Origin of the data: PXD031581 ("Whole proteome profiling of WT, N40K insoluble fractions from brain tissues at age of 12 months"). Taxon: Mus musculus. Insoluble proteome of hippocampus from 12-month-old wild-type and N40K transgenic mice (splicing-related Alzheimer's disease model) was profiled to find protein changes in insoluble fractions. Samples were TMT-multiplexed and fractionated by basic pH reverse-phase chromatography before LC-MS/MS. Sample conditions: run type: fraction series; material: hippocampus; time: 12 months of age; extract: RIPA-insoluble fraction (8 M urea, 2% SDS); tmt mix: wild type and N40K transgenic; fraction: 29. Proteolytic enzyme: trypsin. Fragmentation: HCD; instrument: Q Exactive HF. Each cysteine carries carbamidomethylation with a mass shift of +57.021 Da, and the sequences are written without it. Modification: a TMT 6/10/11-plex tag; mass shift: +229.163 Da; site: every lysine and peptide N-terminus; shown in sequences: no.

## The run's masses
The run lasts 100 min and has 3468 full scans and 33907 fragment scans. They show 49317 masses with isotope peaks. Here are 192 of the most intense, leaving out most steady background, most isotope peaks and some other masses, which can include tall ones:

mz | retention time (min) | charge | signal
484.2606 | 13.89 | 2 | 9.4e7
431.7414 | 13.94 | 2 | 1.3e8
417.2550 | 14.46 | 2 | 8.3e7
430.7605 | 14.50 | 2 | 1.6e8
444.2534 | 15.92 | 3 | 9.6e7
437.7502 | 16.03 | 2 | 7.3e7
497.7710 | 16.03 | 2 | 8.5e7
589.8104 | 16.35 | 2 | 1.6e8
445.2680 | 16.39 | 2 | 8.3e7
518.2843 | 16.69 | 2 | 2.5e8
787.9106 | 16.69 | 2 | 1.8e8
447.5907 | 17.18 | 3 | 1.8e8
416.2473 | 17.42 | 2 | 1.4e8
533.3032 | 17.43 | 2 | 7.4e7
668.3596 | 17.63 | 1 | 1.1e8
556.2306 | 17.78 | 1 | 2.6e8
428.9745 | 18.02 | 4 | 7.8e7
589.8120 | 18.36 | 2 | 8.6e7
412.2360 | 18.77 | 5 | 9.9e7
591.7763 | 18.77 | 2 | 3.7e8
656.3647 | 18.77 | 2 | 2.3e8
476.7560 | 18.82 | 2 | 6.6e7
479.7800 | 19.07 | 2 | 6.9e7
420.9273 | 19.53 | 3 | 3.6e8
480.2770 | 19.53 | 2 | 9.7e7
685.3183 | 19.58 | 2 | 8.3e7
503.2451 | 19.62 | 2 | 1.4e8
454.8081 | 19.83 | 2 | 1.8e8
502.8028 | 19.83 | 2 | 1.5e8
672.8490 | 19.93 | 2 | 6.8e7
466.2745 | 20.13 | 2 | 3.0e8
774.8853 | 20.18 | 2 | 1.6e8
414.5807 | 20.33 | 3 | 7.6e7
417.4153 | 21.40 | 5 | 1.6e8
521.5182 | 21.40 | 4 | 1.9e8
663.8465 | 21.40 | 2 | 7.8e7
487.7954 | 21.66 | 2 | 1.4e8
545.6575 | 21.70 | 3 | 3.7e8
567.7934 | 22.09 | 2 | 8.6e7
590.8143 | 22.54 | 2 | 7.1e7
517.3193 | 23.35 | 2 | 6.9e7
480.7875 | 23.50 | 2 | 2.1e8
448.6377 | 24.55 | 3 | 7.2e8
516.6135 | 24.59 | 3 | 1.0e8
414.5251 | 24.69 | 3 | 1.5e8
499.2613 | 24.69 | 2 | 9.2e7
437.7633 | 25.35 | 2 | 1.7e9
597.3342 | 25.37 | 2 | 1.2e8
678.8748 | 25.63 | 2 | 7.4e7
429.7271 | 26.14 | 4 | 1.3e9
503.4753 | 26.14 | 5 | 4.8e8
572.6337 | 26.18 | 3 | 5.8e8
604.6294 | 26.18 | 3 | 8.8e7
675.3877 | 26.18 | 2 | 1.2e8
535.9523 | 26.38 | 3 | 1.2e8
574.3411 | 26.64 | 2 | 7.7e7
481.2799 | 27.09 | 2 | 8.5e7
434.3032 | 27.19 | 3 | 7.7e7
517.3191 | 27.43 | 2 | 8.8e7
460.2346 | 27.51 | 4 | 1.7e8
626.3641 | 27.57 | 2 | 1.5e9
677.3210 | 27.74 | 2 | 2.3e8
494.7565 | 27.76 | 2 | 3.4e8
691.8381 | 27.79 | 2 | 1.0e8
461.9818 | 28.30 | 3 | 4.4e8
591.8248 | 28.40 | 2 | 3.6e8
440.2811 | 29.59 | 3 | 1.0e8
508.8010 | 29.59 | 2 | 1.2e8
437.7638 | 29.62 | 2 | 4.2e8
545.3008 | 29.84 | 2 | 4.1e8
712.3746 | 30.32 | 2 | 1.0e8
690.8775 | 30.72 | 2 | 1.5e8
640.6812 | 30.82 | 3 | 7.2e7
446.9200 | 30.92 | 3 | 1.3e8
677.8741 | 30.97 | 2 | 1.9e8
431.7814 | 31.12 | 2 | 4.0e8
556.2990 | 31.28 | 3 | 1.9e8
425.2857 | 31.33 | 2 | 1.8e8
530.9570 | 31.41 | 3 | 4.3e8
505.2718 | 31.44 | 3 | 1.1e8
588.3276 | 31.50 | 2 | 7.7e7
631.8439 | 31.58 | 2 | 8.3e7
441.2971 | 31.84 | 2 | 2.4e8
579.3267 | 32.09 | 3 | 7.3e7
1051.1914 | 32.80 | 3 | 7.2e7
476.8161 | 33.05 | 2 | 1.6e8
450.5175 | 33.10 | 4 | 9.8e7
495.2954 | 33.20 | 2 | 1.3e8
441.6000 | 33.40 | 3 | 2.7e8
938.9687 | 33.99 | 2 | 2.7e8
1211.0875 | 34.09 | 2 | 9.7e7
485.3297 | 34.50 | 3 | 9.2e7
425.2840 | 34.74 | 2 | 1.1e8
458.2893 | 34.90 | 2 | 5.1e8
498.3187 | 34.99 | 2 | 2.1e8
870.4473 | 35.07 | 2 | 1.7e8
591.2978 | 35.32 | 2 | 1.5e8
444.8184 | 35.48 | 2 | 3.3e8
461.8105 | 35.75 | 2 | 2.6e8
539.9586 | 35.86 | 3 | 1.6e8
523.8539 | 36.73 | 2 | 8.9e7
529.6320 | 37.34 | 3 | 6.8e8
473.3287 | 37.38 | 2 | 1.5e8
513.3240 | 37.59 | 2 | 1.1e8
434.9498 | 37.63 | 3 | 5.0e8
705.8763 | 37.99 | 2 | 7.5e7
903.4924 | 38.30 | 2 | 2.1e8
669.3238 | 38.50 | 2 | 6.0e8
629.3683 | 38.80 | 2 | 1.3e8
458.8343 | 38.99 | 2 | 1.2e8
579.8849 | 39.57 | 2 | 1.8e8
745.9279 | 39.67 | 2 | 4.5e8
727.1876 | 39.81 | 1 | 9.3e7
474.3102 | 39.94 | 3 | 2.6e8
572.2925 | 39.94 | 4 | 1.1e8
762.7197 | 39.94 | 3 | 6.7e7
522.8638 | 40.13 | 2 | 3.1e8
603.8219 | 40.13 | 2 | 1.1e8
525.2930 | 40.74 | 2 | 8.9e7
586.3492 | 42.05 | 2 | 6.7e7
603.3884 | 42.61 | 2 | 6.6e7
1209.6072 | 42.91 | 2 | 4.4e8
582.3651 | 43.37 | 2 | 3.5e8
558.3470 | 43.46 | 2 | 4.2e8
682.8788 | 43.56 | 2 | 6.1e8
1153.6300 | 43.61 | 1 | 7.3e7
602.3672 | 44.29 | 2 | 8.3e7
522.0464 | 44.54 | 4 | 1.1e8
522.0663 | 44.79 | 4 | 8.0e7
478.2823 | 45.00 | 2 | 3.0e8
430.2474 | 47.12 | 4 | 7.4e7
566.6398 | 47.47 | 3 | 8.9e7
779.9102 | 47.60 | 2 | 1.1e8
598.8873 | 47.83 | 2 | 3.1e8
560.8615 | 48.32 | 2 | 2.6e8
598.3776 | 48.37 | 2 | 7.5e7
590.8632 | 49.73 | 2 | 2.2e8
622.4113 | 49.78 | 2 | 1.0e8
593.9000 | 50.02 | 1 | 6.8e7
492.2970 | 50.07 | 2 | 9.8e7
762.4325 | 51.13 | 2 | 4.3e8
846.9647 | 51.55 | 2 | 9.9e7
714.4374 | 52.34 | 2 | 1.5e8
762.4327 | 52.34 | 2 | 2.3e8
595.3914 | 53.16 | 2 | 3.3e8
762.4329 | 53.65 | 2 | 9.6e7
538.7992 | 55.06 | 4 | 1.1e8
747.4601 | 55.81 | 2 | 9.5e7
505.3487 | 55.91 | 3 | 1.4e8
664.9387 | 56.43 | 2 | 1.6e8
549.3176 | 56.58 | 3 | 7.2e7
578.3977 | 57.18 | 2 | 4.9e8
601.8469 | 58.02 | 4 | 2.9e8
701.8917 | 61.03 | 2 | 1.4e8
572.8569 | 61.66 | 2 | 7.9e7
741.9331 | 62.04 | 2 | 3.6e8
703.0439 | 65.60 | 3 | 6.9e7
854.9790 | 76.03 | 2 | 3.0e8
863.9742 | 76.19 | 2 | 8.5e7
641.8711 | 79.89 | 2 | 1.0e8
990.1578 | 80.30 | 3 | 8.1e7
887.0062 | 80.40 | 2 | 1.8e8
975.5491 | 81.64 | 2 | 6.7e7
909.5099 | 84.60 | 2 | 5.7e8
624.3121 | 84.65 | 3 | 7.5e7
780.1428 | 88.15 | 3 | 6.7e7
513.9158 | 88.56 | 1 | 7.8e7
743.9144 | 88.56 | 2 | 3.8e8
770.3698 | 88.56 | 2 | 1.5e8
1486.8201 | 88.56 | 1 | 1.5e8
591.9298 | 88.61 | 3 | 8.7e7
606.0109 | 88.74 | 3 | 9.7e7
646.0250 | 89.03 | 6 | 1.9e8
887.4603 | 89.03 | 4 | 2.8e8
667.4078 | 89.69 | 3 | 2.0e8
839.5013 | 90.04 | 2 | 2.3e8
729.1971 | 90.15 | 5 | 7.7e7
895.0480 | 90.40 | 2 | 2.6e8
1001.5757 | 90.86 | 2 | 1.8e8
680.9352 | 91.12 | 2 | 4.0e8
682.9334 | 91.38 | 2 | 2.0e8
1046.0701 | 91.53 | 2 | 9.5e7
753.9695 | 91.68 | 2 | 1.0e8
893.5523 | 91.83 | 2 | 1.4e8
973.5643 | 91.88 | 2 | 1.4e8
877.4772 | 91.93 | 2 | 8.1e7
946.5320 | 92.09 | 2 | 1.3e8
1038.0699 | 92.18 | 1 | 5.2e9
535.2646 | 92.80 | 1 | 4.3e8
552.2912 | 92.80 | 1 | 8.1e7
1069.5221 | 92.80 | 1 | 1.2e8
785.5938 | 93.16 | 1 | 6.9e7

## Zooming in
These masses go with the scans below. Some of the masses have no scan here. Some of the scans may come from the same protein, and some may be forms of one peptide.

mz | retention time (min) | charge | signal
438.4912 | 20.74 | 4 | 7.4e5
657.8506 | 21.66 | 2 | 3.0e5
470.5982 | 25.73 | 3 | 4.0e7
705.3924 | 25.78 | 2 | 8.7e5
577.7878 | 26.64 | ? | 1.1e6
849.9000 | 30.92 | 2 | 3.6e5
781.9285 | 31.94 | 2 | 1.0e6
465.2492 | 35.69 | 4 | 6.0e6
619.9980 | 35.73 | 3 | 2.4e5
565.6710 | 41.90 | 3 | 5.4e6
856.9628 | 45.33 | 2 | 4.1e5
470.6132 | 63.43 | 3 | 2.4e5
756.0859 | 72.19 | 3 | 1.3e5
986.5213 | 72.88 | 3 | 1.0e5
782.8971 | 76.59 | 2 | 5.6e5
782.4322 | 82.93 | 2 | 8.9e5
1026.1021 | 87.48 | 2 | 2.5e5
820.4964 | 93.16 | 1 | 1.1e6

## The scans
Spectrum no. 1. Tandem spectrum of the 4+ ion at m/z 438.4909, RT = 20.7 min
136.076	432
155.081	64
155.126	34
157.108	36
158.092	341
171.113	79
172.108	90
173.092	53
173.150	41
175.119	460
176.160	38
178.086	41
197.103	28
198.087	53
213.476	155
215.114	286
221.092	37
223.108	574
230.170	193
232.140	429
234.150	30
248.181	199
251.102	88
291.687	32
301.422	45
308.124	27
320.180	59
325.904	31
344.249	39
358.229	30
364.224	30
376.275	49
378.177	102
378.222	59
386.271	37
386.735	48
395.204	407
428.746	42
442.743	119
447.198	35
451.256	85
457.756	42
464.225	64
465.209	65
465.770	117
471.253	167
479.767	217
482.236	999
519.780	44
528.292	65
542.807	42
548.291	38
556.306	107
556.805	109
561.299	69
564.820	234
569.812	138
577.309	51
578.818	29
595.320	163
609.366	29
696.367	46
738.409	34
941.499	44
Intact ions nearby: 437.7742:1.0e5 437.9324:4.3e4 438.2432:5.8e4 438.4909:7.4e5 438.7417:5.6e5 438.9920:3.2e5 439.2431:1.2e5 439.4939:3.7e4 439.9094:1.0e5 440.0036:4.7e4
What each peak is: y1 +R at 175.119, y2 +G at 232.140, y3 +Y at 395.204, y4 +S at 482.236, y5 +L at 595.320, y6 +T at 696.367, b1 +R at 386.271, b4++ +RTE at 386.735, b5++ +E at 451.256, b6++ +G at 479.767, b6+++ at 320.180, b7++ +P at 528.292, b8++ +T at 578.818, y1-H2O at 157.108, y1-NH3 at 158.092, y2-NH3 at 215.114, y3-NH3 at 378.177, y4-H2O at 464.225, y4-NH3 at 465.209, y5-H2O at 577.309, b4-NH3++ at 378.222, b5-NH3++ at 442.743, b6-NH3 at 941.499, b6-NH3++ at 471.253, b7-NH3++ at 519.780, b8-H2O++ at 569.812, internal GP at 155.081, internal YG at 221.092, internal SY-CO at 223.108, internal SY at 251.102, internal SYG at 308.124, imm(Y) at 136.076, cleaved tag at 230.170
Assignment: RRTEEGPTLSYGR
Assignment confidence: near certain, 99%
From: Matrin-3 (Matr3, Q8K310)

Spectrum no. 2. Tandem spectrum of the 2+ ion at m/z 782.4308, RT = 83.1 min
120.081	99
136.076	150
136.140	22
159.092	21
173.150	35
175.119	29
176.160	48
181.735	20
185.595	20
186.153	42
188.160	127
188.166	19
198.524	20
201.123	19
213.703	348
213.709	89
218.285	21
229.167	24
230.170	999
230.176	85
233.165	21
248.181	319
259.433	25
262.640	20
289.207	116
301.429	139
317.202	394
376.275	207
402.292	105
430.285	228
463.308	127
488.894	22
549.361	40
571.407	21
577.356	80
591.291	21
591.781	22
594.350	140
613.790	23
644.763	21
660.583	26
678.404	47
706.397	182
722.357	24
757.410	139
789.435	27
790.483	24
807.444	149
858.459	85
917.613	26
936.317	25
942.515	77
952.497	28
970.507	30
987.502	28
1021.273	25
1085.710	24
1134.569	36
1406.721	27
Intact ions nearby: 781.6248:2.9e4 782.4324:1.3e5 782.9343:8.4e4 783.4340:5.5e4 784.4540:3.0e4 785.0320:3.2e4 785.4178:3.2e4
What each peak is: y1 +K at 376.275, y2 +S at 463.308, y3 +M at 594.350, y4 +Y at 757.410, y5 +T at 858.459, y6 +E at 987.502, y7 +F at 1134.569, b1 +S at 317.202, b2 +I at 430.285, b3 +F at 577.356, b4 +E at 706.397, b5 +T at 807.444, b6 +Y at 970.507, b5-H2O at 789.435, b6-H2O at 952.497, a1 at 289.207, a2 at 402.292, a3 at 549.361, a4 at 678.404, a6 at 942.515, imm(F) at 120.081, imm(Y) at 136.076, cleaved tag at 230.170
Assignment: SIFETYMSK
Assignment confidence: near certain, 99%
From: DIS3-like exonuclease 2 (Dis3l2, Q8CI75)

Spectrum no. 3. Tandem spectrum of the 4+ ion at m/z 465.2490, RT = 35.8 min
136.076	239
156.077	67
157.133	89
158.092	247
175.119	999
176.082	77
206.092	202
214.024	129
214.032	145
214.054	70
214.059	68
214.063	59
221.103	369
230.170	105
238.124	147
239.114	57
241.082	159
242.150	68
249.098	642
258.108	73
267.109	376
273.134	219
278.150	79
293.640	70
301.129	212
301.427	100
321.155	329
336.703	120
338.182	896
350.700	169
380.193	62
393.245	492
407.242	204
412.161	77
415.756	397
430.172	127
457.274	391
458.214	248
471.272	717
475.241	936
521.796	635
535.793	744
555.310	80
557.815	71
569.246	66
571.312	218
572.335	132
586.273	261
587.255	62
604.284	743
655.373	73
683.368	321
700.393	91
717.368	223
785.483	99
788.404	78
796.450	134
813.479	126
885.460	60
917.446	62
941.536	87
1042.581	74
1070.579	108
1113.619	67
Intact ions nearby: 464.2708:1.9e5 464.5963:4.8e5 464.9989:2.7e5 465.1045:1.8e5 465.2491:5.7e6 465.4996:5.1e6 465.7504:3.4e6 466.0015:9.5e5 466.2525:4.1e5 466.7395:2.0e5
What each peak is: y1 +R at 175.119, y2 +Y at 338.182, y3 +H at 475.241, y3++ at 238.124, y4 +E at 604.284, y5 +I at 717.368, y6 +A at 788.404, y7 +E at 917.446, b3 +ERG at 572.335, b4 +Q at 700.393, b4++ at 350.700, b5 +L at 813.479, b5++ at 407.242, b6 +Q at 941.536, b6++ at 471.272, b7 +E at 1070.579, b7++ at 535.793, b8++ +A at 571.312, y1-NH3 at 158.092, y2-NH3 at 321.155, y3-NH3 at 458.214, y4-H2O at 586.273, y4-NH3 at 587.255, y4-H2O++ at 293.640, b3-NH3 at 555.310, b4-NH3 at 683.368, b5-NH3 at 796.450, a5 at 785.483, a7 at 1042.581, internal EH-CO at 239.114, internal QL at 242.150, internal EH-H2O at 249.098, internal QE at 258.108, internal EH at 267.109, internal HY-CO at 273.134, internal HY at 301.129, internal IEH at 380.193, internal EHY-H2O at 412.161, internal EHY at 430.172, imm(Y) at 136.076, cleaved tag at 230.170
Assignment: ERGQLQEAIEHYR
Assignment confidence: near certain, 99%
From: UDP-N-acetylglucosamine--peptide N-acetylglucosaminyltransferase 110 kDa subunit (Ogt, Q8CGY8)

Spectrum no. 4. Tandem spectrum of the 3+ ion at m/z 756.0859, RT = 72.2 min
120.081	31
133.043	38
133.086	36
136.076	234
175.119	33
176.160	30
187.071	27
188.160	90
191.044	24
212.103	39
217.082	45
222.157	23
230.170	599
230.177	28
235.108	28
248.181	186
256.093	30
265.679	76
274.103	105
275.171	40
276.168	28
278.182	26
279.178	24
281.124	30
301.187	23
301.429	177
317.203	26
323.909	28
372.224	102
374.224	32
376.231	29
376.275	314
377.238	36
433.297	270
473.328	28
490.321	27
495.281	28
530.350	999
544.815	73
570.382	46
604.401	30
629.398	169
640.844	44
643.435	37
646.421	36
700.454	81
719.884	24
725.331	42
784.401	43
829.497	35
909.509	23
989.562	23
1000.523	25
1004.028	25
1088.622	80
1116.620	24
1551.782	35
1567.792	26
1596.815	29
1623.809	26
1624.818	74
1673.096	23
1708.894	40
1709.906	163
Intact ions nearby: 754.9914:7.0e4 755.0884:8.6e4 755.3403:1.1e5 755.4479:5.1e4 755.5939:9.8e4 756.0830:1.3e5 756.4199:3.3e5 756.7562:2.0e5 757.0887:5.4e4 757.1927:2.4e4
What each peak is: y1 +K at 376.275, y2 +G at 433.297, y3 +P at 530.350, y3++ at 265.679, y4 +L at 643.435, y5 +G at 700.454, y6 +E at 829.497, b1 +F at 377.238, b2 +L at 490.321, b3 +R at 646.421, b7 at 1116.620, b12 at 1623.809, b3-NH3 at 629.398, b6-NH3 at 1000.523, a7 at 1088.622, internal EG at 187.071, internal PN at 212.103, internal SE at 217.082, internal YA at 235.108, internal SEG-H2O at 256.093, internal SEG at 274.103, imm(F) at 120.081, imm(C(cam)) at 133.043, imm(Y) at 136.076, cleaved tag at 230.170
Assignment: FLRPNCVYASEGLPGK
Assignment confidence: near certain, 99%
From: Potassium voltage-gated channel subfamily B member 1 (Kcnb1, Q03717)

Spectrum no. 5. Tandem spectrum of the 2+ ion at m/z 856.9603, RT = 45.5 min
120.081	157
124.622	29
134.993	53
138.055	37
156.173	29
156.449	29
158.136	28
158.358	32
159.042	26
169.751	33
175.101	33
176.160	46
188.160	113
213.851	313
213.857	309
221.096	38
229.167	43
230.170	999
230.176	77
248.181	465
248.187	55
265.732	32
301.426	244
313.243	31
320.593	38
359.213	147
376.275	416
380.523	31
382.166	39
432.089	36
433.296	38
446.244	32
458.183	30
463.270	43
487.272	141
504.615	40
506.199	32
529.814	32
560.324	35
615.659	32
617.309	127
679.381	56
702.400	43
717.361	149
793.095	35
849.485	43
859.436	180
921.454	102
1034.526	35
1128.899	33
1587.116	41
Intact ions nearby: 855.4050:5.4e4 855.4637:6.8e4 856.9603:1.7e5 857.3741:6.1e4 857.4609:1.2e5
What each peak is: y1 +K at 376.275, y4 +TSD at 679.381, y6 +GI at 849.485, b1 +E at 359.213, b2 +Q at 487.272, b4 +TE at 717.361, b6 +FG at 921.454, b7 +I at 1034.526, a3 at 560.324, imm(F) at 120.081, cleaved tag at 230.170
Assignment: EQTEFGITSDK
Assignment confidence: near certain, 99%
From: Inhibitor of nuclear factor kappa-B kinase subunit beta (Ikbkb, O88351)

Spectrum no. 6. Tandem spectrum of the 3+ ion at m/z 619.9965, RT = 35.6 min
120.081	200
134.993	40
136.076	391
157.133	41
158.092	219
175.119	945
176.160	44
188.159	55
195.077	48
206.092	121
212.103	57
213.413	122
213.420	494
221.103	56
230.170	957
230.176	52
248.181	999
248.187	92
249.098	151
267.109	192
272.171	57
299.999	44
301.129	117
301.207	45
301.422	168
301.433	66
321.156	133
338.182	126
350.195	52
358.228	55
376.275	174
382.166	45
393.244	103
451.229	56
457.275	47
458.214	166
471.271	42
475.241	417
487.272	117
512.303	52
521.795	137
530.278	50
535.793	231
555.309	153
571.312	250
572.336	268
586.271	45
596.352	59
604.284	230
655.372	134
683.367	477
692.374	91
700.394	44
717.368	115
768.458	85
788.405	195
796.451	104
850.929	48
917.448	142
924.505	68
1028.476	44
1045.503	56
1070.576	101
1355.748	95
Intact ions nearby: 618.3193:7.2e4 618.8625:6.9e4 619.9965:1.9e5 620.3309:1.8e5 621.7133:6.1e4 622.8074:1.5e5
The same neutral mass as scan 3, in a different charge state and at about the same time. Recurring here: scan 3's b8++, y1, y2, y3, y4, y5, y6 and y7.
What each peak is: y1 +R at 175.119, y2 +Y at 338.182, y3 +H at 475.241, y4 +E at 604.284, y5 +I at 717.368, y6 +A at 788.405, y7 +E at 917.448, y8 +Q at 1045.503, b3 +ERG at 572.336, b4 +Q at 700.394, b6++ +LQ at 471.271, b7 +E at 1070.576, b7++ at 535.793, b8++ +A at 571.312, b10++ +IE at 692.374, y1-NH3 at 158.092, y2-NH3 at 321.156, y3-NH3 at 458.214, y4-H2O at 586.271, y8-NH3 at 1028.476, b3-NH3 at 555.309, b4-NH3 at 683.367, b5-NH3 at 796.451, b6-NH3 at 924.505, internal EH-H2O at 249.098, internal EH at 267.109, internal HY at 301.129, internal AIEH at 451.229, imm(Y) at 136.076, cleaved tag at 230.170
Assignment: ERGQLQEAIEHYR
Assignment confidence: near certain, 98%
From: UDP-N-acetylglucosamine--peptide N-acetylglucosaminyltransferase 110 kDa subunit (Ogt, Q8CGY8)

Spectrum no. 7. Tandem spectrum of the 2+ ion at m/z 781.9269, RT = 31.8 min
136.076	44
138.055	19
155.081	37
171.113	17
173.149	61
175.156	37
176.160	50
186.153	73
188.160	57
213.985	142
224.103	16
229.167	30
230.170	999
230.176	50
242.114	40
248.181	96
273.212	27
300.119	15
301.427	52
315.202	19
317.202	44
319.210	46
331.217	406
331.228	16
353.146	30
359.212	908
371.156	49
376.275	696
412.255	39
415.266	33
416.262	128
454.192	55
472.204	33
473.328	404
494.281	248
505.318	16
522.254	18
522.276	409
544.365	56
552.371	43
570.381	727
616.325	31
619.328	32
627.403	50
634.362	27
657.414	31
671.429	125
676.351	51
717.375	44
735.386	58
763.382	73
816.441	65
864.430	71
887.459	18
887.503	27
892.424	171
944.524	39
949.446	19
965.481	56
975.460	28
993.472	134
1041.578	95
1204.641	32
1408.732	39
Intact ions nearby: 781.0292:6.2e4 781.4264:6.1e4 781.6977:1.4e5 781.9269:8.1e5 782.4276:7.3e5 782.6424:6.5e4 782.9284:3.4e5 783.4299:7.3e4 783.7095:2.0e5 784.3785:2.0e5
What each peak is: y1 +K at 376.275, y2 +P at 473.328, y3 +P at 570.381, y4 +T at 671.429, y6 +SE at 887.503, y7 +G at 944.524, y8 +P at 1041.578, y9 +Y at 1204.641, b1 +E at 359.212, b2 +Y at 522.276, b3 +P at 619.328, b4 +G at 676.351, b5 +S at 763.382, b6 +E at 892.424, b7 +T at 993.472, y3-H2O at 552.371, b7-H2O at 975.460, a1 at 331.217, a2 at 494.281, a5 at 735.386, a6 at 864.430, a7 at 965.481, internal PG at 155.081, internal PGS-H2O at 224.103, internal PGS at 242.114, internal PGSE at 371.156, internal PGSET at 472.204, imm(Y) at 136.076, cleaved tag at 230.170
Assignment: EYPGSETPPK
Assignment confidence: near certain, 99%
From: Glutamate receptor 4 (Gria4, Q9Z2W8)
Probably mixed in: SNGQTVIEEK, charge 2, m/z 781.94; its peaks: y2 at 505.318, b4 at 616.325, y3 at 634.362, b5 at 717.375, b6 at 816.441

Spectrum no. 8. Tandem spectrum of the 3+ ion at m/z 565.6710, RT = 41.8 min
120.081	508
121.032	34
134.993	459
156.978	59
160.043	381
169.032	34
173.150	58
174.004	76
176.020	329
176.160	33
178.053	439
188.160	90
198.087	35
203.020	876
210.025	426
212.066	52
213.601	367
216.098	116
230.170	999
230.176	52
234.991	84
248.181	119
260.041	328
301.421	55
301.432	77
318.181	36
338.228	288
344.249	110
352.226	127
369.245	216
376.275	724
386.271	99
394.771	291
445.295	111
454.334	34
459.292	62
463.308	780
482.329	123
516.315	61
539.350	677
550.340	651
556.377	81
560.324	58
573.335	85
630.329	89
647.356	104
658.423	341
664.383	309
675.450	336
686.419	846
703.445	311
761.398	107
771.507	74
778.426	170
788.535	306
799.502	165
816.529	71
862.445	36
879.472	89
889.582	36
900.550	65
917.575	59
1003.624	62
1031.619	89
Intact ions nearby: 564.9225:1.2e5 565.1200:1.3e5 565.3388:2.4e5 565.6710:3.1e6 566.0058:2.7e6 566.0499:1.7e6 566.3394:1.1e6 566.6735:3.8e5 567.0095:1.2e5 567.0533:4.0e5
What each peak is: y1 +K at 376.275, y2 +S at 463.308, y3 +S at 550.340, y4 +N at 664.383, y5 +N at 778.426, y6 +T at 879.472, b1 +R at 386.271, b3 +LG at 556.377, b4 +F at 703.445, b4++ at 352.226, b5 +I at 816.529, b6 +T at 917.575, b6++ at 459.292, b7 +N at 1031.619, b7++ at 516.315, b8++ +N at 573.335, y2-H2O at 445.295, y4-NH3 at 647.356, y5-NH3 at 761.398, y6-NH3 at 862.445, b2-NH3 at 482.329, b3-NH3 at 539.350, b4-NH3 at 686.419, b5-NH3 at 799.502, b6-NH3 at 900.550, a4 at 675.450, a5 at 788.535, a6 at 889.582, a7 at 1003.624, internal TN-H2O at 198.087, internal TN at 216.098, internal LGF at 318.181, imm(F) at 120.081, cleaved tag at 230.170
Assignment: RLGFITNNSSK
Assignment confidence: near certain, 99%
From: Glycerol-3-phosphate phosphatase (Pgp, Q8CHP8)

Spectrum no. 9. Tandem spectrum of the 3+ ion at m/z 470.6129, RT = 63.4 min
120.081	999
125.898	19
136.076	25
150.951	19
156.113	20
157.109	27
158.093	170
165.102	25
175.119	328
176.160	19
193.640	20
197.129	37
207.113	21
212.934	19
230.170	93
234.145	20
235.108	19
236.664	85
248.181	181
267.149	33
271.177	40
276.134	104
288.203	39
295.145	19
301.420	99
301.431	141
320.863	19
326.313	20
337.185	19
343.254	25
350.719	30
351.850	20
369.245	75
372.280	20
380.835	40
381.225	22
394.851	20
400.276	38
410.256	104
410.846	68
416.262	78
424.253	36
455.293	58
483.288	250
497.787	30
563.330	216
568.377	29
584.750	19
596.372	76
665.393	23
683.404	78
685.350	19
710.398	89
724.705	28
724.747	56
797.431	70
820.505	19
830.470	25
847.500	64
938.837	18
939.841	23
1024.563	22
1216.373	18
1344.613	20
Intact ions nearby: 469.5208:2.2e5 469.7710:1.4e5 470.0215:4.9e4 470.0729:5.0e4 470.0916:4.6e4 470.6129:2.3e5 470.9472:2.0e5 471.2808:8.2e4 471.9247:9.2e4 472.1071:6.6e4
What each peak is: y1 +R at 175.119, y2 +L at 288.203, y3 +Q at 416.262, y4 +F at 563.330, y5 +F at 710.398, y6 +S at 797.431, y8 +NL at 1024.563, b1++ +R at 193.640, b4++ +NLS at 350.719, b5 +F at 847.500, b5++ at 424.253, b6++ +F at 497.787, y1-H2O at 157.109, y1-NH3 at 158.093, y2-NH3 at 271.177, b2-NH3 at 483.288, b3-NH3 at 596.372, b4-NH3 at 683.404, b5-NH3 at 830.470, internal SF-CO at 207.113, internal SF at 235.108, internal FF-CO at 267.149, internal FQ at 276.134, internal FF at 295.145, imm(F) at 120.081, cleaved tag at 230.170
Assignment: RNLSFFQLR
Assignment confidence: near certain, 99%
From: Inhibitor of nuclear factor kappa-B kinase subunit beta (Ikbkb, O88351)

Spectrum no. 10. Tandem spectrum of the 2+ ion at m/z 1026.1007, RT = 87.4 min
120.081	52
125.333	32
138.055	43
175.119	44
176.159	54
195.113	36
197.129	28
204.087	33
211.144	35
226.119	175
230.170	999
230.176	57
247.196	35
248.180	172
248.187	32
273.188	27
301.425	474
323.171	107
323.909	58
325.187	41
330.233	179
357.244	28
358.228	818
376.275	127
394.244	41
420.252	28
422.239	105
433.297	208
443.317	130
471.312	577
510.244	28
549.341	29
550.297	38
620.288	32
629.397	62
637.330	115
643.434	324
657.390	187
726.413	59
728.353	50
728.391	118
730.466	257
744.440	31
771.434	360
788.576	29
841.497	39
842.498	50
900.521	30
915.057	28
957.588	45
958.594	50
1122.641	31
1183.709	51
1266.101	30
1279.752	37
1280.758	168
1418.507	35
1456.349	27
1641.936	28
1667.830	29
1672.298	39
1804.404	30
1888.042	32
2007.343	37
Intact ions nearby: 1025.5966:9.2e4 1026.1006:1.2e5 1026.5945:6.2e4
What each peak is: y1 +K at 376.275, y2 +G at 433.297, y4 +PL at 643.434, y5 +S at 730.466, y7 +VQ at 957.588, y10 +PPQ at 1279.752, b1 +Q at 358.228, b2 +L at 471.312, b3 +W at 657.390, b4 +N at 771.434, y6-NH3 at 841.497, a1 at 330.233, a2 at 443.317, a3 at 629.397, internal PP at 195.113, internal PL at 211.144, internal PQ at 226.119, internal PPQ at 323.171, internal PQV at 325.187, internal PPQV at 422.239, internal PPQVQ at 550.297, internal PPQVQS at 637.330, cleaved tag at 230.170, y6-NH3 iso1 at 842.498, y7 iso1 at 958.594, y10 iso1 at 1280.758
Assignment: QLWNPPQVQSPLGK as its M+1 isotope
Assignment confidence: near certain, 99%
From: Nonsense-mediated mRNA decay factor SMG7 (Smg7, Q5RJH6)

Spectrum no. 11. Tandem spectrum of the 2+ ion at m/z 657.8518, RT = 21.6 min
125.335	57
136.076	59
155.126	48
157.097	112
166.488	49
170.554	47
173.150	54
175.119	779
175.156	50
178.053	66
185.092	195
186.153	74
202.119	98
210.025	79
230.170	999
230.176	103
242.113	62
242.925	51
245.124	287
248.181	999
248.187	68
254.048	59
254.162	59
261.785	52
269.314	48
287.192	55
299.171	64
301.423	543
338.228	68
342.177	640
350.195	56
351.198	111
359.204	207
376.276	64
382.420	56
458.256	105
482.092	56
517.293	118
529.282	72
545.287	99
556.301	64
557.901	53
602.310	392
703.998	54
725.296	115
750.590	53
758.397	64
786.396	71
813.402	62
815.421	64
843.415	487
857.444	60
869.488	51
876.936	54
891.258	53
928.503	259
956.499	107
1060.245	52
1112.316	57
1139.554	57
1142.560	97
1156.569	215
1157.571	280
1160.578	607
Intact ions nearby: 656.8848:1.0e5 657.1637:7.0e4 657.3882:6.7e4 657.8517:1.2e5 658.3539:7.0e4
What each peak is: y1 +R at 175.119, y3 +PS at 359.204, y9 at 857.444, b1 +G at 287.192, b3 +GN at 458.256, b4 +S at 545.287, b5 +G at 602.310, b7 +PS at 786.396, b8 +G at 843.415, b9 +L at 956.499, y2-NH3 at 245.124, y3-NH3 at 342.177, a4 at 517.293, a7 at 758.397, a8 at 815.421, a9 at 928.503, internal SGP at 242.113, cleaved tag at 230.170
Assignment: GGNSGPSGLPSR
Assignment confidence: near certain, 99%
From: Exophilin-5 (Exph5, Q0VAV2)

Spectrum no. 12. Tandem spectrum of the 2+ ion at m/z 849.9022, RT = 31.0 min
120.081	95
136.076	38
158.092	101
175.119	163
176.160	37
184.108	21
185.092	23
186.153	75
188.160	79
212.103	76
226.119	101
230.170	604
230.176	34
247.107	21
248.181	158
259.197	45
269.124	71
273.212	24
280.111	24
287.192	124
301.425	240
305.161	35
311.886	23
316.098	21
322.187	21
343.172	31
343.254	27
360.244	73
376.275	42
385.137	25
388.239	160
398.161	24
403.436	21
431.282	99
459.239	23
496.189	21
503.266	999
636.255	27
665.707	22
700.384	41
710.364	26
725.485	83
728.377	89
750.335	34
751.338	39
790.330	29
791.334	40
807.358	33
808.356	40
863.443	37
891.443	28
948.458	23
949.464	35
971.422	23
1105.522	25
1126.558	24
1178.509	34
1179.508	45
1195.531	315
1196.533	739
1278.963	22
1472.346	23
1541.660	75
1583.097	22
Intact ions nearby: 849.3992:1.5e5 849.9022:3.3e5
What each peak is: y1 +R at 175.119, y2 +F at 322.187, y6 at 750.335, y7 +G at 807.358, y10 +PQY at 1195.531, b1 +G at 287.192, b2 +T at 388.239, b3 +D at 503.266, b5 +PQ at 728.377, b6 +Y at 891.443, b7 +G at 948.458, y1-NH3 at 158.092, y2-NH3 at 305.161, y5-NH3 at 636.255, y7-NH3 at 790.330, y10-NH3 at 1178.509, b5-H2O at 710.364, a1 at 259.197, a2 at 360.244, a5 at 700.384, a6 at 863.443, internal PN-CO at 184.108, internal PN at 212.103, internal PQ at 226.119, internal GPN at 269.124, imm(F) at 120.081, imm(Y) at 136.076, cleaved tag at 230.170, y6 iso1 at 751.338, y7-NH3 iso1 at 791.334, y7 iso1 at 808.356, b7 iso1 at 949.464, y10-NH3 iso1 at 1179.508, y10 iso1 at 1196.533
Assignment: GTDPQYGPNGCFR as its M+1 isotope
Assignment confidence: near certain, 99%
From: Inhibitor of nuclear factor kappa-B kinase subunit beta (Ikbkb, O88351)

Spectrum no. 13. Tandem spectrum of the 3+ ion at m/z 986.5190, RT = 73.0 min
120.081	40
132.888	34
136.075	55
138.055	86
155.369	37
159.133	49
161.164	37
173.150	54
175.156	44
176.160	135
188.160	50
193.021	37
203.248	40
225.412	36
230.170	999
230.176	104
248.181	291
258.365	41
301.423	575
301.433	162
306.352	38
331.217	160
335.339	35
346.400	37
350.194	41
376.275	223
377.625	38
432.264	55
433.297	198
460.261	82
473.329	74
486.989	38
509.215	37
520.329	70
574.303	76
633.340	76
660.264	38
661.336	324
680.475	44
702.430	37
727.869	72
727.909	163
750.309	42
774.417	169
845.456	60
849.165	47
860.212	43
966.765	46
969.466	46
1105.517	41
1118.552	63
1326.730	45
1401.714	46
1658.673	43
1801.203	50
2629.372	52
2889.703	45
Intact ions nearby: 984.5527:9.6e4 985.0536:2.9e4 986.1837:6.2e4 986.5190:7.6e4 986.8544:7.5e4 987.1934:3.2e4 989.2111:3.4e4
What each peak is: y1 +K at 376.275, y2 +G at 433.297, y3 +S at 520.329, b1 +T at 331.217, b2 +E at 460.261, b3 +N at 574.303, b4 +S at 661.336, b5 +L at 774.417, b6 +A at 845.456, b9 +SGE at 1118.552, a2 at 432.264, a4 at 633.340, cleaved tag at 230.170
Assignment: TENSLASGEASAMKEETELSGK as its M+1 isotope
Assignment confidence: very likely, 90%
From: Spliceosome associated factor 3, U4/U6 recycling protein (Sart3, Q9JLI8)

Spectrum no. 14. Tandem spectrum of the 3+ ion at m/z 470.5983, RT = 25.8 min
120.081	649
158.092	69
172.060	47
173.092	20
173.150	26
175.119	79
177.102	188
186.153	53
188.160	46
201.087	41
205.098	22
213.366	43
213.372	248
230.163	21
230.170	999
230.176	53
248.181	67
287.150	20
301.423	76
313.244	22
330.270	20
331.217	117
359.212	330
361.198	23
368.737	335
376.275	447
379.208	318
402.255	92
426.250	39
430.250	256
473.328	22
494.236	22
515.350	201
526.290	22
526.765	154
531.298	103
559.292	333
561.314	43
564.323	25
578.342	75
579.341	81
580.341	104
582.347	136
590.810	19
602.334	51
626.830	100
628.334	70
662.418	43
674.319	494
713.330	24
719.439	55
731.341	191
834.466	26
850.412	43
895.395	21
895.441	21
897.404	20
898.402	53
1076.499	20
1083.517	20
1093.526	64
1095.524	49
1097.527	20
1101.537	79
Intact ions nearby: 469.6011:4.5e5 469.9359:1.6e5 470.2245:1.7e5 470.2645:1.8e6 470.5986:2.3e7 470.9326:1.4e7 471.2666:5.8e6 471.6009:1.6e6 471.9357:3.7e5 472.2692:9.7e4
What each peak is: y1 +K at 376.275, y4++ +GFR at 368.737, y5++ +D at 426.250, y7++ +AE at 526.290, b1 +E at 359.212, b2 +A at 430.250, b3 +E at 559.292, b4 +D at 674.319, b5 +G at 731.341, y2-NH3 at 515.350, y3-NH3 at 662.418, y4-NH3 at 719.439, y5-NH3 at 834.466, b5-H2O at 713.330, a1 at 331.217, a2 at 402.255, a3 at 531.298, internal AE-CO at 173.092, internal GF-CO at 177.102, internal AE at 201.087, internal GF at 205.098, internal GFR at 361.198, imm(F) at 120.081, cleaved tag at 230.170
Assignment: EAEDGFRK
Assignment confidence: near certain, 99%
From: Protein kinase C and casein kinase substrate in neurons protein 2 (Pacsin2, Q9WVE8) (or a close relative)

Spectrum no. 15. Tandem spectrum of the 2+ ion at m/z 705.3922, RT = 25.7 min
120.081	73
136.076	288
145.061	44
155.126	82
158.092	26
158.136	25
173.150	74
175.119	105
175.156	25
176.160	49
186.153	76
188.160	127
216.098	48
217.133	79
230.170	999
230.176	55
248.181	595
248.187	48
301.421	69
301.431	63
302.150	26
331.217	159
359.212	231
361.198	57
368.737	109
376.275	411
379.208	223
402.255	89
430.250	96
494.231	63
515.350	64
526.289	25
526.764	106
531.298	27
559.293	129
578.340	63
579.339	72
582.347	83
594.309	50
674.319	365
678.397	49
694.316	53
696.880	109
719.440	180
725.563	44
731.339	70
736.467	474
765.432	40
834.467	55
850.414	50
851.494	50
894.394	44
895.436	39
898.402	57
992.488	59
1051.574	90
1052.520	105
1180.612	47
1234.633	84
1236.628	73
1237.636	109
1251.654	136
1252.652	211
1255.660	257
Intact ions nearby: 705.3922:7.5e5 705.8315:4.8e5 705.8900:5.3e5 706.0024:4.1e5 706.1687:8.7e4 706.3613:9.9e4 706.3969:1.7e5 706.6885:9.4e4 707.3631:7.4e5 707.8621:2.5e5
Same neutral mass as scan 14, in a different charge state and at about the same time. Recurring here: scan 14's b1, b2, b3, b4, b5, y1, y4++ and y7++.
What each peak is: y1 +K at 376.275, y4 +GFR at 736.467, y4++ at 368.737, y5 +D at 851.494, y7 +AE at 1051.574, y7++ at 526.289, b1 +E at 359.212, b2 +A at 430.250, b3 +E at 559.293, b4 +D at 674.319, b5 +G at 731.339, y2-NH3 at 515.350, y4-NH3 at 719.440, y5-NH3 at 834.467, a1 at 331.217, a2 at 402.255, a3 at 531.298, precursor-NH3++ at 696.880, internal GFR at 361.198, imm(F) at 120.081, cleaved tag at 230.170
Assignment: EAEDGFRK
Assignment confidence: near certain, 99%
From: Protein kinase C and casein kinase substrate in neurons protein 2 (Pacsin2, Q9WVE8) (or a close relative)

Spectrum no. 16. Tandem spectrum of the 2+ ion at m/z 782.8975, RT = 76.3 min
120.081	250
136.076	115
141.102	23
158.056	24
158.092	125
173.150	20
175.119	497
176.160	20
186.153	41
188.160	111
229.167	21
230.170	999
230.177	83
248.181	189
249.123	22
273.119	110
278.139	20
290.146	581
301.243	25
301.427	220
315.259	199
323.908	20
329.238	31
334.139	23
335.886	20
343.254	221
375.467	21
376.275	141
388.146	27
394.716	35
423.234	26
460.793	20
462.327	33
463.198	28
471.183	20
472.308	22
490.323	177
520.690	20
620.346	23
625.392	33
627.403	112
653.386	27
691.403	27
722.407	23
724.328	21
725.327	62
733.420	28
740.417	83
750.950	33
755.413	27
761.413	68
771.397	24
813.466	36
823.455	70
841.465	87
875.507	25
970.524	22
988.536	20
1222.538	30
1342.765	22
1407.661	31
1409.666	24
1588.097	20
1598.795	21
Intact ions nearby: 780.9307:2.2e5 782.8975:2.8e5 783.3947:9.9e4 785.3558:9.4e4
What each peak is: y1 +R at 175.119, y2 +D at 290.146, y6 at 724.328, y10 at 1222.538, b1 +L at 343.254, b2 +F at 490.323, b3 +Y at 653.386, b4 +S at 740.417, b5 +T at 841.465, b6 +F at 988.536, y1-NH3 at 158.092, y2-NH3 at 273.119, y3-NH3 at 388.146, b2-H2O at 472.308, b4-H2O at 722.407, b5-H2O at 823.455, b6-H2O at 970.524, a1 at 315.259, a2 at 462.327, a3 at 625.392, a5 at 813.466, internal TF at 249.123, imm(F) at 120.081, imm(Y) at 136.076, cleaved tag at 230.170
Assignment: LFYSTFATDDR
Assignment confidence: near certain, 99%
From: Enoyl-CoA hydratase, mitochondrial (Echs1, Q8BH95)

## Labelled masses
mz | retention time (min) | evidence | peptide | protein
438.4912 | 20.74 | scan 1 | RRTEEGPTLSYGR | Matr3
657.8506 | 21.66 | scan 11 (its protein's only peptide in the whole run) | GGNSGPSGLPSR | Exph5 (rests on one peptide)
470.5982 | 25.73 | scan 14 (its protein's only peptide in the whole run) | EAEDGFRK | Pacsin2 (or a close relative) (rests on one peptide)
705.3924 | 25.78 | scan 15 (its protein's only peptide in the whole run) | EAEDGFRK | Pacsin2 (or a close relative) (rests on one peptide)
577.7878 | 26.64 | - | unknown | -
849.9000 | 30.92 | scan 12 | GTDPQYGPNGCFR as its M+1 isotope | Ikbkb
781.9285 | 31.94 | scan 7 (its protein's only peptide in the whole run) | EYPGSETPPK | Gria4 (rests on one peptide)
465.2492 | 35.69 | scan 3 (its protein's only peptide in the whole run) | ERGQLQEAIEHYR | Ogt (rests on one peptide)
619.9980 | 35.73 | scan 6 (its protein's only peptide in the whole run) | ERGQLQEAIEHYR | Ogt (rests on one peptide)
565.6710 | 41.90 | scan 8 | RLGFITNNSSK | Pgp
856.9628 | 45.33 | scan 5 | EQTEFGITSDK | Ikbkb
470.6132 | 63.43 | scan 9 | RNLSFFQLR | Ikbkb
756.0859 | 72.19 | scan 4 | FLRPNCVYASEGLPGK | Kcnb1
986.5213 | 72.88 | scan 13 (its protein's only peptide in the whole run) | TENSLASGEASAMKEETELSGK as its M+1 isotope | Sart3 (rests on one peptide)
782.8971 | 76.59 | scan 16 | LFYSTFATDDR | Echs1
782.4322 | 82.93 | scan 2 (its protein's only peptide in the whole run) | SIFETYMSK | Dis3l2 (rests on one peptide)
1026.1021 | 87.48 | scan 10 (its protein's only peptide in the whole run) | QLWNPPQVQSPLGK as its M+1 isotope | Smg7 (rests on one peptide)
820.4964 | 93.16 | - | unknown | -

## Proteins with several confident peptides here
- Scans 5, 9 and 12: 3 peptides of Inhibitor of nuclear factor kappa-B kinase subunit beta (Ikbkb, O88351). These scans cover residues 289-301, 419-427 and 499-509 of its 757 residues.